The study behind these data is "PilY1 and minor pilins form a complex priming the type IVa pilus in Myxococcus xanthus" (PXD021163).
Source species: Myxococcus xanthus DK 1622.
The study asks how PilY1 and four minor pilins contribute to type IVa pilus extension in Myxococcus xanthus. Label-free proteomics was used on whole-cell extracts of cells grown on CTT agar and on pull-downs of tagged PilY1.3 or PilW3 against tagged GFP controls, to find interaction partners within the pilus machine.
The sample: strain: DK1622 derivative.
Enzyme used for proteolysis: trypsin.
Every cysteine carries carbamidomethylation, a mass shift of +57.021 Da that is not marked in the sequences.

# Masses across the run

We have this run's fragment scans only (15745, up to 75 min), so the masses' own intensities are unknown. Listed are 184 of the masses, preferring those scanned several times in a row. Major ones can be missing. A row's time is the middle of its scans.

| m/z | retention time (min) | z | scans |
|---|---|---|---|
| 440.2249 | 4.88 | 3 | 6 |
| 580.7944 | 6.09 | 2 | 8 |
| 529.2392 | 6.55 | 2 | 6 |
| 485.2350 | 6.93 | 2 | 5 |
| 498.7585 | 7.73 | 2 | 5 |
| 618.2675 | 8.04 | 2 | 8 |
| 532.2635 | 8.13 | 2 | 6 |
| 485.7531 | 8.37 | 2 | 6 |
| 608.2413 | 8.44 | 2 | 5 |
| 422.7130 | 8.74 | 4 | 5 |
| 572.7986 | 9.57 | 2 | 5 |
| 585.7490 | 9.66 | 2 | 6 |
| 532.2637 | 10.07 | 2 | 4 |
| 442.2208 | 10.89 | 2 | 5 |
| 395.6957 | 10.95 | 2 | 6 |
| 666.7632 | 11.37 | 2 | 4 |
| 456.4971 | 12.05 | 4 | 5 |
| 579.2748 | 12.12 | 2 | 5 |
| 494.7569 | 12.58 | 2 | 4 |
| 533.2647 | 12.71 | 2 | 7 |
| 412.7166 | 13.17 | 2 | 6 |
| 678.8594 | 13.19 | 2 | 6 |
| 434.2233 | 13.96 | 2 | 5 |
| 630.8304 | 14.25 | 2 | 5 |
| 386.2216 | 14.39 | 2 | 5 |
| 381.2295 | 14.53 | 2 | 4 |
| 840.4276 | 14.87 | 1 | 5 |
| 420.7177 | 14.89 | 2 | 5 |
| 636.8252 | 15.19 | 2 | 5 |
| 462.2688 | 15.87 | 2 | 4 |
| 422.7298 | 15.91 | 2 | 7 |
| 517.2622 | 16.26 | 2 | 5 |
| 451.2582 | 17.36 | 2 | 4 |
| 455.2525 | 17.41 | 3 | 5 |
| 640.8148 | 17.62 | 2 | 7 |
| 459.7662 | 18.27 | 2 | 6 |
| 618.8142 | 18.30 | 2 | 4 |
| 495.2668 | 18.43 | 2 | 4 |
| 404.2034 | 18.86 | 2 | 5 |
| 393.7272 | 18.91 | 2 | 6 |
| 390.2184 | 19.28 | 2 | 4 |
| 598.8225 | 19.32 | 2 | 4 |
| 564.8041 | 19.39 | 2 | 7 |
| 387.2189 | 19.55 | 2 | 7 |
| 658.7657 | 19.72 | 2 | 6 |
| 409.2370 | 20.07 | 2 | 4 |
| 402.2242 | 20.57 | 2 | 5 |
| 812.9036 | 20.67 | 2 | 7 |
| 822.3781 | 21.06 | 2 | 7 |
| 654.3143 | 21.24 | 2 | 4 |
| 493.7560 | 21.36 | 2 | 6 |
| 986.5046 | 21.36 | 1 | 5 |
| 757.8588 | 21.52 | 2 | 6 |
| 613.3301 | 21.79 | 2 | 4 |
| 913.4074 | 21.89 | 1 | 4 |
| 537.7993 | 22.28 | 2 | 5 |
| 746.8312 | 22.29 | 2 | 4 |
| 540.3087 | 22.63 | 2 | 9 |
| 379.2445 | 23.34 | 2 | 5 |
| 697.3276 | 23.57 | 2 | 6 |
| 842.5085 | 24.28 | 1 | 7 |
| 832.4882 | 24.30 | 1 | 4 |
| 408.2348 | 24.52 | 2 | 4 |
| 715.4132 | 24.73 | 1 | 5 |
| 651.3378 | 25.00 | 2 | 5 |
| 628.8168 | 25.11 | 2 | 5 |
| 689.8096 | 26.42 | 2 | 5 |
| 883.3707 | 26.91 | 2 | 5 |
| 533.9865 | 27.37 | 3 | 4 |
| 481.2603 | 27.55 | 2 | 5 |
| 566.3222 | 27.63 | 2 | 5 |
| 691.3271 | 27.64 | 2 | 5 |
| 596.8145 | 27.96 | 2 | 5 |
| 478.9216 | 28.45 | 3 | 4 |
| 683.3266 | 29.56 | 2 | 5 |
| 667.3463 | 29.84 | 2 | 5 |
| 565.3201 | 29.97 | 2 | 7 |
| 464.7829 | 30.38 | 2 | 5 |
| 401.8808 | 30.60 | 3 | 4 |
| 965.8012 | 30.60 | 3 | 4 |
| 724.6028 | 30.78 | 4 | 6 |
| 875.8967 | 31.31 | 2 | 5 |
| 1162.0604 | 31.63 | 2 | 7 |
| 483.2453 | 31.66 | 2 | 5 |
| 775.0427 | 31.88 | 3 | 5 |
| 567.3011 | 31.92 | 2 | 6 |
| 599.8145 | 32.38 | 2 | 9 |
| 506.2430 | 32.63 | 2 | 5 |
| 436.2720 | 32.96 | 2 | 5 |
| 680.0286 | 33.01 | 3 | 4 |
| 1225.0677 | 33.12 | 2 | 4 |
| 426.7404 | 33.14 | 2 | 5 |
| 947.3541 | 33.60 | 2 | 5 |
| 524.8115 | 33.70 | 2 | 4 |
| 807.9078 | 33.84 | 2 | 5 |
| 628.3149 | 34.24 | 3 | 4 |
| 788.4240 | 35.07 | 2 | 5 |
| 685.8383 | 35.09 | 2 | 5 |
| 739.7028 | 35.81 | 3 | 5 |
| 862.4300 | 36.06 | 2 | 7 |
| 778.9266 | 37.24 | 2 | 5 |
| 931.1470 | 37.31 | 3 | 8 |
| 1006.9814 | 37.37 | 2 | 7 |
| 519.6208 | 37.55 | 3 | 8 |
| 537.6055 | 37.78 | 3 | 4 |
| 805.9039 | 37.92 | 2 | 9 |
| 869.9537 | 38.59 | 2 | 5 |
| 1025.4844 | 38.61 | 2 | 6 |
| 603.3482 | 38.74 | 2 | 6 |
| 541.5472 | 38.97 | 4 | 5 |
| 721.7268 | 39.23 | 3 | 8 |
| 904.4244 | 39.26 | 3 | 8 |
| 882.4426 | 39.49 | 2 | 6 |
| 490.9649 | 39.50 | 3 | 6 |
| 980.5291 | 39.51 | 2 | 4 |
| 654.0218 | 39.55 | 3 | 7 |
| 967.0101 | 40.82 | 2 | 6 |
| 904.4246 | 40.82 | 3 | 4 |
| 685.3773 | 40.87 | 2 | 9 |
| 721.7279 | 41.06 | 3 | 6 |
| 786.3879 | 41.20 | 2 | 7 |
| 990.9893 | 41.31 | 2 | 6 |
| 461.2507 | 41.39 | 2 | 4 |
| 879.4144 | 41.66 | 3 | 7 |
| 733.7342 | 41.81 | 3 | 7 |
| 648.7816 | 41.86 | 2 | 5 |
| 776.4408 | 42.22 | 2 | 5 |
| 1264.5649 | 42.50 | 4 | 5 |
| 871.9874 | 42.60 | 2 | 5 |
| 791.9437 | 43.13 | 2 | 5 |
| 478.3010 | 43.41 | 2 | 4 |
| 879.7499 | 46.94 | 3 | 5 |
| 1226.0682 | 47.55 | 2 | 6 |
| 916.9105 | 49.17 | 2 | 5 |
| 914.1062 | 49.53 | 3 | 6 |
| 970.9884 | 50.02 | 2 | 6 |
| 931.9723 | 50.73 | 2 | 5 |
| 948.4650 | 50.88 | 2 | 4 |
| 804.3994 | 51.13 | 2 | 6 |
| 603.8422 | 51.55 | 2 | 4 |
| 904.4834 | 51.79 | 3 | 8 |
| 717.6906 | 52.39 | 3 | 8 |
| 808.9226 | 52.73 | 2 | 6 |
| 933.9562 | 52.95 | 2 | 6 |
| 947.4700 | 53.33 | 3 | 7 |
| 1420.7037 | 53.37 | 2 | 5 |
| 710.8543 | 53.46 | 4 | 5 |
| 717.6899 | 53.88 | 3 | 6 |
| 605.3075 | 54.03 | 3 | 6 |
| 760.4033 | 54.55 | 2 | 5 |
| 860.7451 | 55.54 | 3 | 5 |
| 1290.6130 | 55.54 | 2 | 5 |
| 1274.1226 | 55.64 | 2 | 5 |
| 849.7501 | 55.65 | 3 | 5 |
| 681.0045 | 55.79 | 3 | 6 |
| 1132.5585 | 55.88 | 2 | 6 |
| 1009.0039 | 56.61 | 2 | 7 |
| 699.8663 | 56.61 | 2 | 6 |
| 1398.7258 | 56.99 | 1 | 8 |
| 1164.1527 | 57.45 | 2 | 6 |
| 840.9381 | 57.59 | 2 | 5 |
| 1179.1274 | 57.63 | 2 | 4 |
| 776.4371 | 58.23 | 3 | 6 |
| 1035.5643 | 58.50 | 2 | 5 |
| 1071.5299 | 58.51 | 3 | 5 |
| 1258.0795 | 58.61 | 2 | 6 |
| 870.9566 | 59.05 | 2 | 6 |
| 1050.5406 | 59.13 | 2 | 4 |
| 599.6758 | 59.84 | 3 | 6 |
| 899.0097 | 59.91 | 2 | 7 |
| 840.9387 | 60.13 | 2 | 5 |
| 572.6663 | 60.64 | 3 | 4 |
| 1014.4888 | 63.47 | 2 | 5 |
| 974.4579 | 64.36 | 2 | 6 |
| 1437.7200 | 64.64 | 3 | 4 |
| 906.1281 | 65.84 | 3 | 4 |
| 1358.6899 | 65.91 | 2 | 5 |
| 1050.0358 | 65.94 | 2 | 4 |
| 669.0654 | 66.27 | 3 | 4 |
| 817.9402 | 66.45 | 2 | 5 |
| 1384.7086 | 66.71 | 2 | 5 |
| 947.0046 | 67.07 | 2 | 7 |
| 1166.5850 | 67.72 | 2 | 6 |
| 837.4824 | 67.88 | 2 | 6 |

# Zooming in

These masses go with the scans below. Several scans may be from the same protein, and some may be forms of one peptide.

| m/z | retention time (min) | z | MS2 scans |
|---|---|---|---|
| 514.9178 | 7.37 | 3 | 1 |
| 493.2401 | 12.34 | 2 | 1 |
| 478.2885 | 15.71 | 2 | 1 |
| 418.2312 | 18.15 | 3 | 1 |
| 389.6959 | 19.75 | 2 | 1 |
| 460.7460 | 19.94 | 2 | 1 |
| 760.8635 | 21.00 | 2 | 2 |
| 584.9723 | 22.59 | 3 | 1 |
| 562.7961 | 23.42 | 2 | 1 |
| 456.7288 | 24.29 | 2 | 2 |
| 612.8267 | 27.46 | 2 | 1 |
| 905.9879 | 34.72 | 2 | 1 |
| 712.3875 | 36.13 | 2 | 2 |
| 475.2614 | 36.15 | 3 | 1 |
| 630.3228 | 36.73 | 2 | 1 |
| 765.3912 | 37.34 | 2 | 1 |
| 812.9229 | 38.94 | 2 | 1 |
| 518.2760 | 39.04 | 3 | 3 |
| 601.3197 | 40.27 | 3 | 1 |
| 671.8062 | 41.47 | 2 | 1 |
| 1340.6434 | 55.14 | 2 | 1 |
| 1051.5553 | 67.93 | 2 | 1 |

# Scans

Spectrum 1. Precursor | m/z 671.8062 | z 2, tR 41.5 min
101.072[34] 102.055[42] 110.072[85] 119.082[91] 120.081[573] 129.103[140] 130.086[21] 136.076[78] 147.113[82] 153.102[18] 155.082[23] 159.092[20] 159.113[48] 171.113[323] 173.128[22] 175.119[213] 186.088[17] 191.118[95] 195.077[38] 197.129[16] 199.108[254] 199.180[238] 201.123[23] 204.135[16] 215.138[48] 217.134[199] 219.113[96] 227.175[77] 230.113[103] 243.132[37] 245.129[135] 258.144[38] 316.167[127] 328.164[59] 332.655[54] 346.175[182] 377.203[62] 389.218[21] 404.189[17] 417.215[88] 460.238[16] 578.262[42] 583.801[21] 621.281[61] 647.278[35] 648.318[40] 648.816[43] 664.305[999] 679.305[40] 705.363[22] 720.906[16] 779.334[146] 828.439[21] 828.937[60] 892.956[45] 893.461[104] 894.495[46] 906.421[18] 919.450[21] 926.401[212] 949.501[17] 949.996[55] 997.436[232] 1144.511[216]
Peaks accounted for: 175.119 [y_1 +R] | 404.189 [y_3 +ND] | 664.305 [y_5 +PY] | 332.655 [y_5++] | 779.334 [y_6 +D] | 926.401 [y_7 +F] | 997.436 [y_8 +A] | 1144.511 [y_9 +F] | 621.281 [y_10++ +P] | 199.108 [b_2 +TP] | 346.175 [b_3 +F] | 417.215 [b_4 +A] | 679.305 [b_6 +FD] | 647.278 [y_5-NH3] | 328.164 [b_3-H2O] | 171.113 [a_2] | 389.218 [a_4] | 191.118 [FA-CO internal] | 217.134 [PF-CO internal] | 219.113 [FA internal] | 245.129 [PF internal] | 316.167 [PFA internal] | 578.262 [PFAFD internal] | 120.081 [immonium F] | 136.076 [immonium Y]
Peptide: TPFAFDPYNDR
Confidence in the match: 99%
Competing matches: none
From: Transporter (MXAN_3744, Q1D5Z7)

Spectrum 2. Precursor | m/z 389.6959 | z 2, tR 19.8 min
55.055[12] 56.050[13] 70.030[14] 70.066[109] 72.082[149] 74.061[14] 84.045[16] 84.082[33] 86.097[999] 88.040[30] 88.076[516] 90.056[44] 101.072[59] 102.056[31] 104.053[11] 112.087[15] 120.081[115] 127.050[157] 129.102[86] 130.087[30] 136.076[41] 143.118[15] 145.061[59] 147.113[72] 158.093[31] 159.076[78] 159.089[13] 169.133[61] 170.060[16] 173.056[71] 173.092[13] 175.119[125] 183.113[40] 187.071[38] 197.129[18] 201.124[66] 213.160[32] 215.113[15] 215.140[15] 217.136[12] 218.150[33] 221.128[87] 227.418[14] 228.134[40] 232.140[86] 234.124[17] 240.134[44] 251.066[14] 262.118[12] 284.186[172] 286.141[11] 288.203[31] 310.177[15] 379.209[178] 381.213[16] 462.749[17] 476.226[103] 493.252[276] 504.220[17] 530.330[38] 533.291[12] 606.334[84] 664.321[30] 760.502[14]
Peaks accounted for: 175.119 [y_1 +R] | 232.140 [y_2 +G] | 379.209 [y_3 +F] | 493.252 [y_4 +N] | 606.334 [y_5 +L] | 173.056 [b_2 +GD] | 286.141 [b_3 +L] | 158.093 [y_1-NH3] | 215.113 [y_2-NH3] | 476.226 [y_4-NH3] | 145.061 [a_2] | 228.134 [LN internal] | 234.124 [NF-CO internal] | 262.118 [NF internal] | 86.097 [immonium L/I] | 88.040 [immonium D] | 112.087 [immonium R-NH3] | 120.081 [immonium F]
Peptide: GDLNFGR
Confidence in the match: 99%
Competing matches: none
From: Transporter (MXAN_3744, Q1D5Z7)

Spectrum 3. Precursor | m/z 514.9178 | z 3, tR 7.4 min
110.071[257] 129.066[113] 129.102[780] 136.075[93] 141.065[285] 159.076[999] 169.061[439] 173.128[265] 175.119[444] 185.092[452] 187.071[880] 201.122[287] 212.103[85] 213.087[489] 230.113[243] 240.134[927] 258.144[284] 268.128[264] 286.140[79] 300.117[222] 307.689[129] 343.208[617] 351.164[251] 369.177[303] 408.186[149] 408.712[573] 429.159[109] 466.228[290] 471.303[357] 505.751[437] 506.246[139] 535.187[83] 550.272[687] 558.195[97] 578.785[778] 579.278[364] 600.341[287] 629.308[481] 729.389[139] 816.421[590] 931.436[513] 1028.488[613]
Peaks accounted for: 175.119 [y_1 +R] | 343.208 [y_3 +PA] | 471.303 [y_4 +K] | 600.341 [y_5 +E] | 729.389 [y_6 +E] | 816.421 [y_7 +S] | 408.712 [y_7++] | 466.228 [y_8++ +D] | 550.272 [y_10++ +AP] | 578.785 [y_11++ +G] | 629.308 [y_12++ +T] | 187.071 [b_2 +EG] | 286.140 [b_3 +V] | 505.751 [y_9-H2O++] | 169.061 [b_2-H2O] | 268.128 [b_3-H2O] | 369.177 [b_4-H2O] | 159.076 [a_2] | 258.144 [a_3] | 129.066 [GA internal] | 173.128 [VT-CO internal] | 185.092 [PD-CO internal] | 201.122 [VT internal] | 212.103 [TGA-H2O internal] | 213.087 [PD internal] | 230.113 [TGA internal] | 300.117 [PDS internal] | 429.159 [PDSE internal]
Peptide: EGVTGAPDSEEKPAR
Confidence in the match: 99%
Competing matches: none
From: Transporter (MXAN_3744, Q1D5Z7)

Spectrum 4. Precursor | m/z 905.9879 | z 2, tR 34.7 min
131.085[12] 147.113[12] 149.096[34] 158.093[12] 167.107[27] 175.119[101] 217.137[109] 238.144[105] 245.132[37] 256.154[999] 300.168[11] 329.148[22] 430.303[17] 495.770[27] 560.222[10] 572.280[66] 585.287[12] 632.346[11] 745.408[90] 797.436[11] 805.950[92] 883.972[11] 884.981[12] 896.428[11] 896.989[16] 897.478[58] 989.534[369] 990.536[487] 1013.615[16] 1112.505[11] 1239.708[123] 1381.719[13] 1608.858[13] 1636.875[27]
Peaks accounted for: 175.119 [y_1 +R] | 1013.615 [y_11] | 1239.708 [y_13 +PE] | 805.950 [y_16++ +QSR] | 329.148 [b_3 +AEQ] | 572.280 [b_5 +SR] | 1381.719 [b_14] | 1636.875 [b_17 +IAA] | 158.093 [y_1-NH3] | 300.168 [y_3-NH3] | 797.436 [y_16-NH3++] | 896.989 [prec-H2O++] | 897.478 [prec-NH3++]
Peptide: AEQSRPELTAVAAGIAAR
Confidence in the match: 90%
Competing matches: none
From: Transporter (MXAN_3744, Q1D5Z7)

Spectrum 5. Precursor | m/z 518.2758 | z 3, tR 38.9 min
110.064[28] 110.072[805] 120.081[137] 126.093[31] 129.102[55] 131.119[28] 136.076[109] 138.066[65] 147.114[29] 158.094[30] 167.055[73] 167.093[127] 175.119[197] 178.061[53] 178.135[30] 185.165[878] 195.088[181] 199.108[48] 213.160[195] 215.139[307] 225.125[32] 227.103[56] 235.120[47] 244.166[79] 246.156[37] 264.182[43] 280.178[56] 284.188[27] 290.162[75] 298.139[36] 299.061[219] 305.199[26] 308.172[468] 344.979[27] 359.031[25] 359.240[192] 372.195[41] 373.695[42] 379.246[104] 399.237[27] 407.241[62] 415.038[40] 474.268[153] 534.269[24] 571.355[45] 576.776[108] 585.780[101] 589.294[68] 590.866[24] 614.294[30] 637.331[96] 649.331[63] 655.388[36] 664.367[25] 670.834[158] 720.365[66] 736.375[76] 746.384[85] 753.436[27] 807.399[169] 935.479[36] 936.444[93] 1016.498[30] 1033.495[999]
Peaks accounted for: 175.119 [y_1 +R] | 246.156 [y_2 +A] | 359.240 [y_3 +I] | 474.268 [y_4 +D] | 589.294 [y_5 +D] | 807.399 [y_7 +AF] | 936.444 [y_8 +E] | 1033.495 [y_9 +P] | 585.780 [y_10++ +H] | 614.294 [y_11++ +G] | 670.834 [y_12++ +L] | 720.365 [y_13++ +V] | 213.160 [b_2 +LV] | 158.094 [y_1-NH3] | 576.776 [y_10-H2O++] | 185.165 [a_2] | 167.093 [GH-CO internal] | 195.088 [GH internal] | 199.108 [PE-CO internal] | 227.103 [PE internal] | 235.120 [HP internal] | 298.139 [PEA internal] | 308.172 [LGH internal] | 407.241 [VLGH internal] | 110.072 [immonium H] | 120.081 [immonium F]
Peptide: LVLGHPEAFDDIAR
Confidence in the match: 99%
Competing matches: none
From: Succinate dehydrogenase cytochrome b558 subunit (sdhC, Q1DDE1)

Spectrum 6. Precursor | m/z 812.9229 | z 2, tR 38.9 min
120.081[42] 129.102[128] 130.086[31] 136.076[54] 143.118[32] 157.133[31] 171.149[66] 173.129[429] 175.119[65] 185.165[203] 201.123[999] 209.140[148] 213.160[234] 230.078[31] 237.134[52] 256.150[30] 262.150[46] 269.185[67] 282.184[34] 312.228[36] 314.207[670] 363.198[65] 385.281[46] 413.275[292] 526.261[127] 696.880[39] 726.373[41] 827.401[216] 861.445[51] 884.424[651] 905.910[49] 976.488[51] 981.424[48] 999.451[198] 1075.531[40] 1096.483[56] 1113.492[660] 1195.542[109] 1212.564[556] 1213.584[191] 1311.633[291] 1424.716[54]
Peaks accounted for: 175.119 [y_1 +R] | 262.150 [y_2 +S] | 363.198 [y_3 +T] | 526.261 [y_4 +Y] | 827.401 [y_7 +PGF] | 884.424 [y_8 +G] | 999.451 [y_9 +D] | 1113.492 [y_10 +N] | 1212.564 [y_11 +V] | 1311.633 [y_12 +V] | 1424.716 [y_13 +I] | 201.123 [b_2 +TV] | 314.207 [b_3 +I] | 413.275 [b_4 +V] | 1195.542 [y_11-NH3] | 173.129 [a_2] | 385.281 [a_4] | 185.165 [VI-CO internal] | 213.160 [VI internal] | 230.078 [ND internal] | 312.228 [VIV internal] | 120.081 [immonium F] | 136.076 [immonium Y]
Peptide: TVIVVNDGPGFYTSR
Confidence in the match: 99%
Competing matches: none
From: enoyl-CoA hydratase (fadJ, Q1D1F2)

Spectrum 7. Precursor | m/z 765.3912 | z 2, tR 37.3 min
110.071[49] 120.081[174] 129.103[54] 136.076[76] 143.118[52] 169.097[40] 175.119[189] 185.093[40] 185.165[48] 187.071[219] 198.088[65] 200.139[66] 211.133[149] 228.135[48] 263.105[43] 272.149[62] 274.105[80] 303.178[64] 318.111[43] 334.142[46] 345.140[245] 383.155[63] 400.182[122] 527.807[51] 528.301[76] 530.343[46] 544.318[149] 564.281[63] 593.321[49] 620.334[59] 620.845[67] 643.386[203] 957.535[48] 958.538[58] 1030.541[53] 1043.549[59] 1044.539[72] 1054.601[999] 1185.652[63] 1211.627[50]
Peaks accounted for: 175.119 [y_1 +R] | 303.178 [y_2 +Q] | 544.318 [y_5 +AAV] | 643.386 [y_6 +V] | 957.535 [y_9 +SNI] | 1054.601 [y_10 +P] | 527.807 [y_10++] | 1185.652 [y_11 +M] | 593.321 [y_11++] | 345.140 [b_4] | 198.088 [b_3-H2O] | 185.093 [PS internal] | 187.071 [GE internal] | 200.139 [NI-CO internal] | 228.135 [NI internal] | 274.105 [SGE internal] | 318.111 [GEM internal] | 958.538 [y_9 isotope]
Peptide: ASGEMPSNIVAAVQR
Confidence in the match: 99%
Competing matches: none
From: Lipoprotein (MXAN_2200, Q1DAA1)

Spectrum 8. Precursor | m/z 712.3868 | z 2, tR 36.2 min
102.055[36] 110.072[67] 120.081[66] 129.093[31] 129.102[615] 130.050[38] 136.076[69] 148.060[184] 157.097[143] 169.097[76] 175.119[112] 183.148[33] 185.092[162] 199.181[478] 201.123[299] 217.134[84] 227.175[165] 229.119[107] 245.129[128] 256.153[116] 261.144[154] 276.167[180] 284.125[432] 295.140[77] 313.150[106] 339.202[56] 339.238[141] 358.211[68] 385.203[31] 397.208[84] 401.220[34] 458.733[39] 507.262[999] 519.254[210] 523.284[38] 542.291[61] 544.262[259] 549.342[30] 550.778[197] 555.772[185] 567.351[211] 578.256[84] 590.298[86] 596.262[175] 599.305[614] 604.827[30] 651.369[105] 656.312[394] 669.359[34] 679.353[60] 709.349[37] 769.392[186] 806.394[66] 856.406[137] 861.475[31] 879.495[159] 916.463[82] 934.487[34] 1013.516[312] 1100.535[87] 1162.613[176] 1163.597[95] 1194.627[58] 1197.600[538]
Peaks accounted for: 175.119 [y_1 +R] | 276.167 [y_2 +T] | 519.254 [y_5 +GGE] | 656.312 [y_6 +H] | 769.392 [y_7 +L] | 385.203 [y_7++] | 916.463 [y_8 +F] | 458.733 [y_8++] | 1013.516 [y_9 +P] | 507.262 [y_9++] | 550.778 [y_10++ +S] | 1197.600 [y_11 +P] | 599.305 [y_11++] | 227.175 [b_2 +LI] | 590.298 [y_11-H2O++] | 199.181 [a_2] | 157.097 [PS-CO internal] | 185.092 [PS internal] | 217.134 [PF-CO internal] | 245.129 [PF internal] | 358.211 [PFL internal] | 679.353 [PSPFLH internal] | 102.055 [immonium E] | 110.072 [immonium H] | 120.081 [immonium F]
Peptide: LIPSPFLHGGETR
Confidence in the match: 99%
Competing matches: none
From: Hydrolase, alpha/beta fold family (MXAN_0220, Q1DFS1)

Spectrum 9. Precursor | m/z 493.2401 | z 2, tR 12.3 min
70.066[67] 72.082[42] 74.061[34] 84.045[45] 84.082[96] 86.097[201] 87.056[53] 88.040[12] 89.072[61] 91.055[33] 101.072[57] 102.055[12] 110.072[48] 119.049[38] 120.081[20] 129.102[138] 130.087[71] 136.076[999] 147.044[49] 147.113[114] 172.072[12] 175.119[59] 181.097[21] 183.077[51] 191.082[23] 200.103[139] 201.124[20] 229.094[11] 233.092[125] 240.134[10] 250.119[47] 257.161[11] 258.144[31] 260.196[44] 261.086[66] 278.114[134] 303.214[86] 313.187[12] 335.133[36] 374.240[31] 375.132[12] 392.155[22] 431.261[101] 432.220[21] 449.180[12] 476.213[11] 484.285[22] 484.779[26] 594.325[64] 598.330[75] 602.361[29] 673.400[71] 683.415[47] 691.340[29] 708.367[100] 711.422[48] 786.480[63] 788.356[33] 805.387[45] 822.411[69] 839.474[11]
Peaks accounted for: 147.113 [y_1 +K] | 260.196 [y_2 +L] | 374.240 [y_3 +N] | 431.261 [y_4 +G] | 594.325 [y_5 +Y] | 708.367 [y_6 +N] | 822.411 [y_7 +N] | 278.114 [b_2 +YN] | 392.155 [b_3 +N] | 129.102 [y_1-H2O] | 130.087 [y_1-NH3] | 691.340 [y_6-NH3] | 805.387 [y_7-NH3] | 261.086 [b_2-NH3] | 375.132 [b_3-NH3] | 250.119 [a_2] | 172.072 [GN internal] | 229.094 [NN internal] | 335.133 [NYG internal] | 449.180 [NNYG internal] | 84.082 [immonium K-NH3] | 86.097 [immonium L/I] | 87.056 [immonium N] | 136.076 [immonium Y]
Peptide: YNNYGNLK
Confidence in the match: 99%
Competing matches: none
From: Succinate dehydrogenase cytochrome b558 subunit (sdhC, Q1DDE1)

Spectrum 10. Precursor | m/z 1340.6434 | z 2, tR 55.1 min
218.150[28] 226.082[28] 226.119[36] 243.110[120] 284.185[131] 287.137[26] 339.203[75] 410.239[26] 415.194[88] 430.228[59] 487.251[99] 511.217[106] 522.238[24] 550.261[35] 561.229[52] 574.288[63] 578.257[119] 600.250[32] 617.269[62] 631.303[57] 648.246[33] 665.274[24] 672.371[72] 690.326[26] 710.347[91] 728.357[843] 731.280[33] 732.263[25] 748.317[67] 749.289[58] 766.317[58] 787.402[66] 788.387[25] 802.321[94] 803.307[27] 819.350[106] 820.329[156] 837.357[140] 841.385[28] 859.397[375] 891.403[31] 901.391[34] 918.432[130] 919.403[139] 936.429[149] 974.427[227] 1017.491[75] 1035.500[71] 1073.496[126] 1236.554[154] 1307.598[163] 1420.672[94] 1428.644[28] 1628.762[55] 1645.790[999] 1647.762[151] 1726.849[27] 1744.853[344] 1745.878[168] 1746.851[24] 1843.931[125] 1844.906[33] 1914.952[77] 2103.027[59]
Peaks accounted for: 218.150 [y_2 +AK] | 430.228 [y_4 +PD] | 487.251 [y_5 +G] | 574.288 [y_6 +S] | 631.303 [y_7 +G] | 728.357 [y_8 +P] | 859.397 [y_9 +M] | 974.427 [y_10 +D] | 1073.496 [y_11 +V] | 1236.554 [y_12 +Y] | 1307.598 [y_13 +A] | 1420.672 [y_14 +I] | 1645.790 [y_16 +PQ] | 1744.853 [y_17 +V] | 1843.931 [y_18 +V] | 1914.952 [y_19 +A] | 2103.027 [y_21 +GM] | 287.137 [b_3 +TAN] | 415.194 [b_4 +Q] | 578.257 [b_5 +Y] | 766.317 [b_7 +GM] | 837.357 [b_8 +A] | 936.429 [b_9 +V] | 1035.500 [b_10 +V] | 710.347 [y_8-H2O] | 841.385 [y_9-H2O] | 1628.762 [y_16-NH3] | 1726.849 [y_17-H2O] | 561.229 [b_5-NH3] | 617.269 [b_6-H2O] | 748.317 [b_7-H2O] | 749.289 [b_7-NH3] | 819.350 [b_8-H2O] | 820.329 [b_8-NH3] | 919.403 [b_9-NH3] | 1017.491 [b_10-H2O] | 550.261 [a_5] | 226.119 [PQ internal] | 243.110 [NQ internal] | 339.203 [PQI internal] | 410.239 [PQIA internal] | 511.217 [PGSGPD internal] | 672.371 [PQIAYV internal]
Peptide: TANQYGMAVVPQIAYVDMPGSGPDAK
Confidence in the match: 99%
Competing matches: none
From: Hydrolase, alpha/beta fold family (MXAN_0220, Q1DFS1)

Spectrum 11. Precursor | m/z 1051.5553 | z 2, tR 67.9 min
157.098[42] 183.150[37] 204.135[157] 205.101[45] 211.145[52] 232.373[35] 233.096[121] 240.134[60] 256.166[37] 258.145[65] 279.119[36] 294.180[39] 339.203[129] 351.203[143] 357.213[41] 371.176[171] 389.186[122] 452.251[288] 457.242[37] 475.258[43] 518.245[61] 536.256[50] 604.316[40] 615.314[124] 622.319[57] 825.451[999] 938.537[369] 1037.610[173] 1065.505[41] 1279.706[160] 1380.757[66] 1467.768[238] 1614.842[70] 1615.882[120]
Peaks accounted for: 204.135 [y_2 +GK] | 351.203 [y_3 +F] | 452.251 [y_4 +T] | 615.314 [y_5 +Y] | 825.451 [y_7 +PL] | 938.537 [y_8 +L] | 1037.610 [y_9 +V] | 1279.706 [y_12 +GNA] | 1380.757 [y_13 +T] | 1614.842 [y_15 +FS] | 157.098 [b_2 +VG] | 256.166 [b_3 +V] | 357.213 [b_4 +T] | 1065.505 [b_11] | 339.203 [b_4-H2O] | 183.150 [LP-CO internal] | 205.101 [TM-CO internal] | 211.145 [LP internal] | 233.096 [TM internal] | 240.134 [GVT-H2O internal] | 258.145 [GVT internal] | 279.119 [MF internal] | 389.186 [GVTM internal] | 475.258 [PLYT internal]
Peptide: VGVTMFSTGNAVLPLYTFGK
Confidence in the match: 99%
Competing matches: none
From: Transporter (MXAN_3744, Q1D5Z7)

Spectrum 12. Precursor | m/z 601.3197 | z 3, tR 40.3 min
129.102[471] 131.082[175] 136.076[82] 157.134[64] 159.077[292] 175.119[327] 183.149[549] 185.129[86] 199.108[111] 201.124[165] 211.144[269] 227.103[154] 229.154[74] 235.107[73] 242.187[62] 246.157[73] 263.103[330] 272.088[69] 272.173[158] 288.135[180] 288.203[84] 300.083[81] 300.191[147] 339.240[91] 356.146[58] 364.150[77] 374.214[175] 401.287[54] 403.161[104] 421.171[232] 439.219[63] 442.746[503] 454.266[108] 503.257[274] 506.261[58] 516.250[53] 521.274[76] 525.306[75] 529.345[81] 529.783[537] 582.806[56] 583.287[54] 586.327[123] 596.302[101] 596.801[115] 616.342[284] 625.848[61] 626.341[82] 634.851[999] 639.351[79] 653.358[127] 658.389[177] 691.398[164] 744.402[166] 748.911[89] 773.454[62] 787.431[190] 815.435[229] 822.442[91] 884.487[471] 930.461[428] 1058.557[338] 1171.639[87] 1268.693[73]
Peaks accounted for: 175.119 [y_1 +R] | 246.157 [y_2 +A] | 374.214 [y_3 +Q] | 503.257 [y_4 +E] | 616.342 [y_5 +L] | 815.435 [y_7 +AQ] | 930.461 [y_8 +D] | 1171.639 [y_10 +IK] | 586.327 [y_10++] | 1268.693 [y_11 +P] | 634.851 [y_11++] | 691.398 [y_12++ +I] | 748.911 [y_13++ +D] | 822.442 [y_14++ +F] | 159.077 [b_2 +GT] | 421.171 [b_4 +FD] | 744.402 [b_7 +IPI] | 1058.557 [b_10 +KDA] | 529.783 [b_10++] | 625.848 [y_11-H2O++] | 626.341 [y_11-NH3++] | 288.135 [b_3-H2O] | 403.161 [b_4-H2O] | 516.250 [b_5-H2O] | 521.274 [b_10-NH3++] | 131.082 [a_2] | 183.149 [IP-CO internal] | 211.144 [IP internal] | 235.107 [FD-CO internal] | 242.187 [IK internal] | 263.103 [FD internal] | 339.240 [PIK internal] | 364.150 [TFD internal] | 454.266 [PIKD internal] | 525.306 [PIKDA internal] | 653.358 [PIKDAQ internal]
Peptide: GTFDIPIKDAQLEQAR
Confidence in the match: 99%
Competing matches: none
From: Transporter (MXAN_3744, Q1D5Z7)

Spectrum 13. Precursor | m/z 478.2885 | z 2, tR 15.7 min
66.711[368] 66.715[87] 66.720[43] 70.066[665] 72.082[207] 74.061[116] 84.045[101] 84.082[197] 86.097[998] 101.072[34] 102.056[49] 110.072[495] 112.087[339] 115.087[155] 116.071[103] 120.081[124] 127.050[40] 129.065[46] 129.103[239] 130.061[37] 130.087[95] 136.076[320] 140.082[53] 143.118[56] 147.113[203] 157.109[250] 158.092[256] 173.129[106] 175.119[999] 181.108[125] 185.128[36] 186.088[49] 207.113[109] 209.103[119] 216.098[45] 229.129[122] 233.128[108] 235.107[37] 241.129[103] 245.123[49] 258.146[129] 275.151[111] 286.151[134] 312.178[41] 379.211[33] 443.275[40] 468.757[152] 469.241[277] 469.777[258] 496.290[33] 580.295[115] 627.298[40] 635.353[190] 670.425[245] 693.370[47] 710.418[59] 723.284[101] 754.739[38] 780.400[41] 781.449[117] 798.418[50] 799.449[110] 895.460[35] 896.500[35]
Peaks accounted for: 175.119 [y_1 +R] | 670.425 [y_6] | 286.151 [b_2 +RE] | 496.290 [b_4 +PL] | 710.418 [b_6 +TL] | 781.449 [b_7 +A] | 157.109 [y_1-H2O] | 158.092 [y_1-NH3] | 229.129 [y_2-NH3] | 469.777 [prec-NH3++] | 70.066 [immonium P] | 74.061 [immonium T] | 84.045 [immonium E-H2O] | 86.097 [immonium L/I] | 102.056 [immonium E] | 112.087 [immonium R-NH3]
Peptide: REPLTLAR
Confidence in the match: 95%
Competing matches: none
From: Transporter (MXAN_3744, Q1D5Z7)

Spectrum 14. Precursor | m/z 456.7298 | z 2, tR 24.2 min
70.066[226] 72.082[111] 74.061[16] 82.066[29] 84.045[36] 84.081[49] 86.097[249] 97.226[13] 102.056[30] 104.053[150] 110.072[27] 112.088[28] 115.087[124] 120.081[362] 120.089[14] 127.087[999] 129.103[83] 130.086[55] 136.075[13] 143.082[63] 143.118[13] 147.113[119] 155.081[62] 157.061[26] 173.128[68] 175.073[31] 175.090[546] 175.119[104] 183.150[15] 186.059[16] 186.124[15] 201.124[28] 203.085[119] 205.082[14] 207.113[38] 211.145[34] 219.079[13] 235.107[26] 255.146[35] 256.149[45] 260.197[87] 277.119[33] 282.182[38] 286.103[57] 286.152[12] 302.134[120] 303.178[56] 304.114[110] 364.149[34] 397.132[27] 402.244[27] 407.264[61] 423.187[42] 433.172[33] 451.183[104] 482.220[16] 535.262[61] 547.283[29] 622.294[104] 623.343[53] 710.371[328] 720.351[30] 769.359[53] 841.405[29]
Peaks accounted for: 147.113 [y_1 +K] | 260.197 [y_2 +I] | 407.264 [y_3 +F] | 623.343 [y_5 +SE] | 710.371 [y_6 +S] | 841.405 [y_7 +M] | 203.085 [b_2 +AM] | 129.103 [y_1-H2O] | 130.086 [y_1-NH3] | 175.090 [a_2] | 286.103 [SSE-H2O internal] | 304.114 [SSE internal] | 364.149 [SEF internal] | 451.183 [SSEF internal] | 84.045 [immonium E-H2O] | 84.081 [immonium K-NH3] | 86.097 [immonium L/I] | 102.056 [immonium E] | 104.053 [immonium M] | 120.081 [immonium F]
Peptide: AMSSEFIK
Confidence in the match: 99%
Competing matches: none
From: Hydrolase, alpha/beta fold family (MXAN_0220, Q1DFS1)

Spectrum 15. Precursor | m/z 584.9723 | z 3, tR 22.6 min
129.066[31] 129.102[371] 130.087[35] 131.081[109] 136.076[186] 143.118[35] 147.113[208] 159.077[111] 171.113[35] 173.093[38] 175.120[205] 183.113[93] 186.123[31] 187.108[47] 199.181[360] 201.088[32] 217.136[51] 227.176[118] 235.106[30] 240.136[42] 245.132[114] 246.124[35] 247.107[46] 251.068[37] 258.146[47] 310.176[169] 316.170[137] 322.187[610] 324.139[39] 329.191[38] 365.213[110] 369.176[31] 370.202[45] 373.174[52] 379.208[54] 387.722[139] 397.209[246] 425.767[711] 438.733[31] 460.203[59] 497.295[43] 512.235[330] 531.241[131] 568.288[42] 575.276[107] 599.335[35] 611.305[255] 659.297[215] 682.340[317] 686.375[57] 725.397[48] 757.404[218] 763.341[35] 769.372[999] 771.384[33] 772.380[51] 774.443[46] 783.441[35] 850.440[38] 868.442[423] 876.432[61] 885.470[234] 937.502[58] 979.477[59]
Peaks accounted for: 147.113 [y_1 +K] | 310.176 [y_2 +Y] | 397.209 [y_3 +S] | 512.235 [y_4 +D] | 611.305 [y_5 +V] | 682.340 [y_6 +A] | 769.372 [y_7 +S] | 868.442 [y_8 +V] | 227.176 [b_2 +LL] | 599.335 [b_5 +KED] | 686.375 [b_6 +S] | 757.404 [b_7 +A] | 379.208 [b_7++] | 885.470 [b_8 +Q] | 129.102 [y_1-H2O] | 130.087 [y_1-NH3] | 979.477 [y_9-NH3] | 370.202 [b_7-H2O++] | 199.181 [a_2] | 131.081 [SA-CO internal] | 143.118 [AV-CO internal] | 159.077 [SA internal] | 171.113 [AV internal] | 187.108 [VS internal] | 240.136 [KE-H2O internal] | 258.146 [KE internal] | 373.174 [KED internal] | 460.203 [KEDS internal] | 136.076 [immonium Y]
Peptide: LLKEDSAQVSAVDSYK
Confidence in the match: 99%
Competing matches: none
From: Transporter (MXAN_3744, Q1D5Z7)

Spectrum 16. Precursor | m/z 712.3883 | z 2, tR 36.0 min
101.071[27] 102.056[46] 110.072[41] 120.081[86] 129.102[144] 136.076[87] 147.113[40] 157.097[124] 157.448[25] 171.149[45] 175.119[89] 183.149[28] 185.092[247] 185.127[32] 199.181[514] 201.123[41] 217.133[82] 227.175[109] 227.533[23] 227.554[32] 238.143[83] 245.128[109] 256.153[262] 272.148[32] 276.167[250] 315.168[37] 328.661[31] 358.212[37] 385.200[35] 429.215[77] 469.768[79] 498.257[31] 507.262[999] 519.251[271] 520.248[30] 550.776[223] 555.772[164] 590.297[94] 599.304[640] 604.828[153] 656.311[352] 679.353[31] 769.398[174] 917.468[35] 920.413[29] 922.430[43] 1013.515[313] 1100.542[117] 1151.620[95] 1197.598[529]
The same precursor as scan 8 and at about the same time. Shared peaks include that scan's y_6, y_7, y_7++, y_9, y_9++, y_10++, y_11 and y_11++.
Peaks accounted for: 175.119 [y_1 +R] | 276.167 [y_2 +T] | 519.251 [y_5 +GGE] | 656.311 [y_6 +H] | 328.661 [y_6++] | 769.398 [y_7 +L] | 385.200 [y_7++] | 1013.515 [y_9 +PF] | 507.262 [y_9++] | 1100.542 [y_10 +S] | 550.776 [y_10++] | 1197.598 [y_11 +P] | 599.304 [y_11++] | 227.175 [b_2 +LI] | 498.257 [y_9-H2O++] | 590.297 [y_11-H2O++] | 199.181 [a_2] | 157.097 [PS-CO internal] | 185.092 [PS internal] | 217.133 [PF-CO internal] | 245.128 [PF internal] | 358.212 [PFL internal] | 429.215 [PSPF internal] | 679.353 [PSPFLH internal] | 102.056 [immonium E] | 110.072 [immonium H] | 120.081 [immonium F]
Peptide: LIPSPFLHGGETR
Confidence in the match: 99%
Competing matches: none
From: Hydrolase, alpha/beta fold family (MXAN_0220, Q1DFS1)

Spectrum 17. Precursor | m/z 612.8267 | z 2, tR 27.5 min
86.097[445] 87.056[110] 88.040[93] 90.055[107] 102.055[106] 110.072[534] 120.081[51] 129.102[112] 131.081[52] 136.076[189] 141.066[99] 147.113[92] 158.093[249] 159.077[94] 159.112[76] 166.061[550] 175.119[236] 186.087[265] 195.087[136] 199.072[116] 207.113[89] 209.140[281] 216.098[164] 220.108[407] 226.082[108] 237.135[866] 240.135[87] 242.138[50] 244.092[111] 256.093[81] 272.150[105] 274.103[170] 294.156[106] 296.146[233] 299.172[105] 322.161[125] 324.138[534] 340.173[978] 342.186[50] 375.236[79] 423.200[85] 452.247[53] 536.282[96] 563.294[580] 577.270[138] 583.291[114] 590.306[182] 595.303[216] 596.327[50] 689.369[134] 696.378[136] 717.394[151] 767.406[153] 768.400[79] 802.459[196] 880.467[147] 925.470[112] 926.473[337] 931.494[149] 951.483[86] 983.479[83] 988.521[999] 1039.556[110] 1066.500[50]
Peaks accounted for: 175.119 [y_1 +R] | 590.306 [y_5] | 689.369 [y_6 +V] | 802.459 [y_7 +L] | 931.494 [y_8 +E] | 988.521 [y_9 +G] | 563.294 [y_10++ +H] | 237.135 [b_2 +VH] | 294.156 [b_3 +G] | 423.200 [b_4 +E] | 536.282 [b_5 +L] | 158.093 [y_1-NH3] | 209.140 [a_2] | 86.097 [immonium L/I] | 102.055 [immonium E] | 110.072 [immonium H]
Peptide: VHGELVAAWSR
Confidence in the match: 99%
Competing matches: none
From: Transporter (MXAN_3744, Q1D5Z7)

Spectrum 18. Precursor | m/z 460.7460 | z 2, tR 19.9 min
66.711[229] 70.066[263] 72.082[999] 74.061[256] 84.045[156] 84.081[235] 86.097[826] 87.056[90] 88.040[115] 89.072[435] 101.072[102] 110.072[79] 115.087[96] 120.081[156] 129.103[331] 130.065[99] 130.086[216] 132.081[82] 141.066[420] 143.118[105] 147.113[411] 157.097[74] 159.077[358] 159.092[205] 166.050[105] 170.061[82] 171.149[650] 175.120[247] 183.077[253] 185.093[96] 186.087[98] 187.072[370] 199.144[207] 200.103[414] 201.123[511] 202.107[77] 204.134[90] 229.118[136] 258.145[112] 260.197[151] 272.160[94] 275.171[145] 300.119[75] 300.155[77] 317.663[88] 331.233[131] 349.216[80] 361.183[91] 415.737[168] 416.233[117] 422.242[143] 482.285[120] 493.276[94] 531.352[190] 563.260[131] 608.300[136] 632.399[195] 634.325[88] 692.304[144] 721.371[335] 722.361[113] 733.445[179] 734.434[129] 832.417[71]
Peaks accounted for: 147.113 [y_1 +K] | 275.171 [y_2 +Q] | 422.242 [y_3 +F] | 493.276 [y_4 +A] | 608.300 [y_5 +D] | 200.103 [b_2 +AQ] | 129.103 [y_1-H2O] | 130.086 [y_1-NH3] | 258.145 [y_2-NH3] | 832.417 [y_7-NH3] | 183.077 [b_2-NH3] | 300.155 [LDA internal] | 84.045 [immonium Q-NH3] | 84.081 [immonium K-NH3] | 86.097 [immonium L/I] | 88.040 [immonium D] | 101.072 [immonium Q] | 120.081 [immonium F]
Peptide: AQLDAFQK
Confidence in the match: 99%
Competing matches: none
From: Hydrolase, alpha/beta fold family (MXAN_0220, Q1DFS1)
Probable second peptide in the scan: ANTTSLALK [z=2] - 186.087 [b_2] | 260.197 [y_2] | 331.233 [y_3] | 531.352 [y_5] | 632.399 [y_6] | 733.445 [y_7]

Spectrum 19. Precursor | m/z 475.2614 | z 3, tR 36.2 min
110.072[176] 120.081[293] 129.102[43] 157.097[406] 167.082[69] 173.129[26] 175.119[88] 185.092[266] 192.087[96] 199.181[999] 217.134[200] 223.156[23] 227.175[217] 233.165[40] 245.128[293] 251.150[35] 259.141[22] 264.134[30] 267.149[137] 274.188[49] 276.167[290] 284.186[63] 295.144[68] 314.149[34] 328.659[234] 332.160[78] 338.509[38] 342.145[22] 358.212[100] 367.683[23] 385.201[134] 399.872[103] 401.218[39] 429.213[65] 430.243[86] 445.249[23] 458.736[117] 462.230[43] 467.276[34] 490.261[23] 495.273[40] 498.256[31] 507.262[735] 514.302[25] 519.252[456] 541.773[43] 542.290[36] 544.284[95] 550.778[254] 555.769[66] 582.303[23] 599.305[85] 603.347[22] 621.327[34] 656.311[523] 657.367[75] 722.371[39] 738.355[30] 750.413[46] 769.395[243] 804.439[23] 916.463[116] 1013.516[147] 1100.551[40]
The same neutral mass as scan 16, in a different charge state and at about the same time. The peaks in common include scan 16's y_6++, y_7, y_7++, y_9, y_9++, y_10, y_10++ and y_11++.
Peaks accounted for: 175.119 [y_1 +R] | 276.167 [y_2 +T] | 462.230 [y_4 +GE] | 519.252 [y_5 +G] | 656.311 [y_6 +H] | 328.659 [y_6++] | 769.395 [y_7 +L] | 385.201 [y_7++] | 916.463 [y_8 +F] | 458.736 [y_8++] | 1013.516 [y_9 +P] | 507.262 [y_9++] | 1100.551 [y_10 +S] | 550.778 [y_10++] | 599.305 [y_11++ +P] | 399.872 [y_11+++] | 227.175 [b_2 +LI] | 259.141 [y_2-NH3] | 498.256 [y_9-H2O++] | 541.773 [y_10-H2O++] | 199.181 [a_2] | 157.097 [PS-CO internal] | 167.082 [PS-H2O internal] | 185.092 [PS internal] | 217.134 [PF-CO internal] | 223.156 [LH-CO internal] | 245.128 [PF internal] | 251.150 [LH internal] | 314.149 [SPF-H2O internal] | 332.160 [SPF internal] | 358.212 [PFL internal] | 429.213 [PSPF internal] | 495.273 [PFLH internal] | 110.072 [immonium H] | 120.081 [immonium F]
Peptide: LIPSPFLHGGETR
Confidence in the match: 99%
Competing matches: none
From: Hydrolase, alpha/beta fold family (MXAN_0220, Q1DFS1)
Probable second peptide in the scan: FFINPTGR [z=2] - 295.144 [b_2] | 430.243 [y_4] | 544.284 [y_5] | 657.367 [y_6] | 804.439 [y_7]

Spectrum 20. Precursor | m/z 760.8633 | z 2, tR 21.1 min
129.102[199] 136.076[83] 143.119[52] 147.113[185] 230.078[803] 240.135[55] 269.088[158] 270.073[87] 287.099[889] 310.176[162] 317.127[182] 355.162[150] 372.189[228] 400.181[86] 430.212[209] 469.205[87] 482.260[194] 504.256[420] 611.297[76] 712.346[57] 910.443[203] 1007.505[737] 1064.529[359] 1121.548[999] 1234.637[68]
Peaks accounted for: 147.113 [y_1 +K] | 310.176 [y_2 +Y] | 482.260 [y_4 +AT] | 611.297 [y_5 +E] | 712.346 [y_6 +T] | 1007.505 [y_9 +PPT] | 504.256 [y_9++] | 1064.529 [y_10 +G] | 1121.548 [y_11 +G] | 1234.637 [y_12 +L] | 230.078 [b_2 +ND] | 287.099 [b_3 +G] | 400.181 [b_4 +L] | 129.102 [y_1-H2O] | 269.088 [b_3-H2O] | 270.073 [b_3-NH3] | 372.189 [a_4] | 136.076 [immonium Y]
Peptide: NDGLGGPPTTEATYK
Confidence in the match: 99%
Competing matches: none
From: Transporter (MXAN_3744, Q1D5Z7)

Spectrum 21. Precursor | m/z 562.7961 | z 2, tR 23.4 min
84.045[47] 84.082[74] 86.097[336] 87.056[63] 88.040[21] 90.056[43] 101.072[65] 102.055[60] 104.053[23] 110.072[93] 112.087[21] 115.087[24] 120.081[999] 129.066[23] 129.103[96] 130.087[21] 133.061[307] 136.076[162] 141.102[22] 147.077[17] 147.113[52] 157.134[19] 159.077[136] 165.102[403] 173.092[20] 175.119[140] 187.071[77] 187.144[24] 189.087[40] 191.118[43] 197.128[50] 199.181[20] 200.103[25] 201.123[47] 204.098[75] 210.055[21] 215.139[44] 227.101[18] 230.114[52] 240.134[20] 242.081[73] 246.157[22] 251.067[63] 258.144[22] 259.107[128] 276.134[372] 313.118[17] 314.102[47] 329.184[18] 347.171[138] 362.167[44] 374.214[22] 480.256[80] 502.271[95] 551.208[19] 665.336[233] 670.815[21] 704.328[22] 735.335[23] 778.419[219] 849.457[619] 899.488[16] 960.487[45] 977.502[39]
Peaks accounted for: 175.119 [y_1 +R] | 246.157 [y_2 +A] | 374.214 [y_3 +Q] | 502.271 [y_4 +Q] | 665.336 [y_5 +Y] | 778.419 [y_6 +L] | 849.457 [y_7 +A] | 276.134 [b_2 +FQ] | 347.171 [b_3 +A] | 960.487 [y_8-NH3] | 259.107 [b_2-NH3] | 200.103 [QA internal] | 84.045 [immonium Q-NH3] | 86.097 [immonium L/I] | 101.072 [immonium Q] | 112.087 [immonium R-NH3] | 120.081 [immonium F] | 136.076 [immonium Y]
Peptide: FQALYQQAR
Confidence in the match: 99%
Competing matches: none
From: Transporter (MXAN_3744, Q1D5Z7)

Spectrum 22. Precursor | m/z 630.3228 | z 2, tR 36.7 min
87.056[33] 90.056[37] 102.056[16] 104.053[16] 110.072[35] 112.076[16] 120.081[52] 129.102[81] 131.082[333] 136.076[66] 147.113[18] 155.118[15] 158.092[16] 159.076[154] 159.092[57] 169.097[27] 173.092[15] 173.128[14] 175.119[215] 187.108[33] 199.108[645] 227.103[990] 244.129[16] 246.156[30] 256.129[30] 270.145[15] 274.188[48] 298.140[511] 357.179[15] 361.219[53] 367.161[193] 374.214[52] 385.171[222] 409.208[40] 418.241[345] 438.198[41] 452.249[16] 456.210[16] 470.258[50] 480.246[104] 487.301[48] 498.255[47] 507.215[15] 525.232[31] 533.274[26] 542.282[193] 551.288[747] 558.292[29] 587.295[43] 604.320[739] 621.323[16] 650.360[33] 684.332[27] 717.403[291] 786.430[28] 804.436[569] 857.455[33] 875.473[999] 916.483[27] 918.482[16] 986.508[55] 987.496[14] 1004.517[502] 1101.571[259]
Peaks accounted for: 175.119 [y_1 +R] | 274.188 [y_2 +V] | 361.219 [y_3 +S] | 418.241 [y_4 +G] | 604.320 [y_5 +W] | 717.403 [y_6 +I] | 804.436 [y_7 +S] | 875.473 [y_8 +A] | 1004.517 [y_9 +E] | 1101.571 [y_10 +P] | 551.288 [y_10++] | 159.076 [b_2 +SA] | 256.129 [b_3 +P] | 385.171 [b_4 +E] | 456.210 [b_5 +A] | 158.092 [y_1-NH3] | 587.295 [y_5-NH3] | 786.430 [y_7-H2O] | 857.455 [y_8-H2O] | 986.508 [y_9-H2O] | 987.496 [y_9-NH3] | 542.282 [y_10-H2O++] | 367.161 [b_4-H2O] | 438.198 [b_5-H2O] | 525.232 [b_6-H2O] | 131.082 [a_2] | 357.179 [a_4] | 621.323 [prec-H2O++] | 169.097 [AP internal] | 187.108 [SV internal] | 199.108 [PE-CO internal] | 227.103 [PE internal] | 244.129 [GSV internal] | 298.140 [APE internal] | 498.255 [PEASI internal] | 684.332 [PEASIW internal] | 102.056 [immonium E] | 159.092 [immonium W]
Peptide: SAPEASIWGSVR
Confidence in the match: 99%
Competing matches: none
From: Hydrolase, alpha/beta fold family (MXAN_0220, Q1DFS1)

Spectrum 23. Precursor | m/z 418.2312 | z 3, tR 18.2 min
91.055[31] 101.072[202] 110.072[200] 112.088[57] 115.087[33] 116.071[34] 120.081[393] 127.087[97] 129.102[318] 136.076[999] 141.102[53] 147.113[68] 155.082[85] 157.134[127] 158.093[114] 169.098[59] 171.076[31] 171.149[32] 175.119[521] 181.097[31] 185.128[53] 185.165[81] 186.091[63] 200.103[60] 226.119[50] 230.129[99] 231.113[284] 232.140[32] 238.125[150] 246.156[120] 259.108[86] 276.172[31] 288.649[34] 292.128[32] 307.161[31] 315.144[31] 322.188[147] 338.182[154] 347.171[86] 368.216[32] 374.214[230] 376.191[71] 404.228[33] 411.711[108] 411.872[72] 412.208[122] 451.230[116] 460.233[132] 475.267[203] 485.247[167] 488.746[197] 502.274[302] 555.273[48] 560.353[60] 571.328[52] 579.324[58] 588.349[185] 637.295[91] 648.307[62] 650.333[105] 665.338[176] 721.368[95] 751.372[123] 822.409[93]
Against scan 21, the neutral mass is about 128.09 Da heavier. The peaks in common include scan 21's y_1, y_2, y_3, y_4 and y_5. Shifted by that mass: scan 21's b_2 to 404.228 (b_3 here), b_3 to 475.267 (b_4 here).
Peaks accounted for: 175.119 [y_1 +R] | 246.156 [y_2 +A] | 374.214 [y_3 +Q] | 502.274 [y_4 +Q] | 665.338 [y_5 +Y] | 276.172 [b_2 +KF] | 404.228 [b_3 +Q] | 475.267 [b_4 +A] | 588.349 [b_5 +L] | 158.093 [y_1-NH3] | 485.247 [y_4-NH3] | 648.307 [y_5-NH3] | 571.328 [b_5-NH3] | 560.353 [a_5] | 157.134 [AL-CO internal] | 185.128 [AL internal] | 200.103 [QA internal] | 292.128 [YQ internal] | 347.171 [FQA internal] | 101.072 [immonium Q] | 112.088 [immonium R-NH3] | 120.081 [immonium F] | 136.076 [immonium Y]
Peptide: KFQALYQQAR
Confidence in the match: 99%
Competing matches: none
From: Transporter (MXAN_3744, Q1D5Z7)
Probable second peptide in the scan: QFGPAGDKEFR [z=3] - 322.188 [y_2] | 451.230 [y_3] | 579.324 [y_4] | 751.372 [y_6] | 822.409 [y_7]

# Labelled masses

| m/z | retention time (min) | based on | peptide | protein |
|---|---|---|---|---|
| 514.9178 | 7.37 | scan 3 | EGVTGAPDSEEKPAR | Transporter (Q1D5Z7) |
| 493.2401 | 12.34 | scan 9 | YNNYGNLK | sdhC |
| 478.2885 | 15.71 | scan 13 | REPLTLAR | Transporter (Q1D5Z7) |
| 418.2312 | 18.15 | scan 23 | KFQALYQQAR | Transporter (Q1D5Z7) |
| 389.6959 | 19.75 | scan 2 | GDLNFGR | Transporter (Q1D5Z7) |
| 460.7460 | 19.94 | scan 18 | AQLDAFQK | Hydrolase, alpha/beta fold family (Q1DFS1) |
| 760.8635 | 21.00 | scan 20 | NDGLGGPPTTEATYK | Transporter (Q1D5Z7) |
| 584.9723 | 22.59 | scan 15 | LLKEDSAQVSAVDSYK | Transporter (Q1D5Z7) |
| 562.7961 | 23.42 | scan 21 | FQALYQQAR | Transporter (Q1D5Z7) |
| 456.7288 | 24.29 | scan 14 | AMSSEFIK | Hydrolase, alpha/beta fold family (Q1DFS1) |
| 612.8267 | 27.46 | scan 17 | VHGELVAAWSR | Transporter (Q1D5Z7) |
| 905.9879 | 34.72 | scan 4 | AEQSRPELTAVAAGIAAR | Transporter (Q1D5Z7) |
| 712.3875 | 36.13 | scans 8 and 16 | LIPSPFLHGGETR | Hydrolase, alpha/beta fold family (Q1DFS1) |
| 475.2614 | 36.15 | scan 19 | LIPSPFLHGGETR | Hydrolase, alpha/beta fold family (Q1DFS1) |
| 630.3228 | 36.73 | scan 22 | SAPEASIWGSVR | Hydrolase, alpha/beta fold family (Q1DFS1) |
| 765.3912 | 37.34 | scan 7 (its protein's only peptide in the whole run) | ASGEMPSNIVAAVQR | Lipoprotein (Q1DAA1) (rests on one peptide) |
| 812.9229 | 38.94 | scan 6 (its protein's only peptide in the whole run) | TVIVVNDGPGFYTSR | fadJ (rests on one peptide) |
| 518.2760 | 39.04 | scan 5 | LVLGHPEAFDDIAR | sdhC |
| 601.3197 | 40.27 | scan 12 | GTFDIPIKDAQLEQAR | Transporter (Q1D5Z7) |
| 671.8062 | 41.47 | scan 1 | TPFAFDPYNDR | Transporter (Q1D5Z7) |
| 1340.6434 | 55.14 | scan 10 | TANQYGMAVVPQIAYVDMPGSGPDAK | Hydrolase, alpha/beta fold family (Q1DFS1) |
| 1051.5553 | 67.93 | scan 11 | VGVTMFSTGNAVLPLYTFGK | Transporter (Q1D5Z7) |

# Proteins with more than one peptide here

- Scans 1, 2, 3, 4, 11, 12, 13, 15, 17, 20, 21 and 23: 12 peptides of Transporter (MXAN_3744, Q1D5Z7). These scans cover residues 135-157, 178-187, 209-250, 314-329, 392-409, 443-453, 463-478 and 502-512 of its 584 residues.
- Scans 5 and 9: 2 peptides of Succinate dehydrogenase cytochrome b558 subunit (sdhC, Q1DDE1). These scans cover residues 95-102 and 130-143 of its 226 residues.
- Scans 8, 10, 14, 16, 18, 19 and 22: 5 peptides of Hydrolase, alpha/beta fold family (MXAN_0220, Q1DFS1). These scans cover residues 57-82, 99-106, 199-218 and 286-298 of its 396 residues.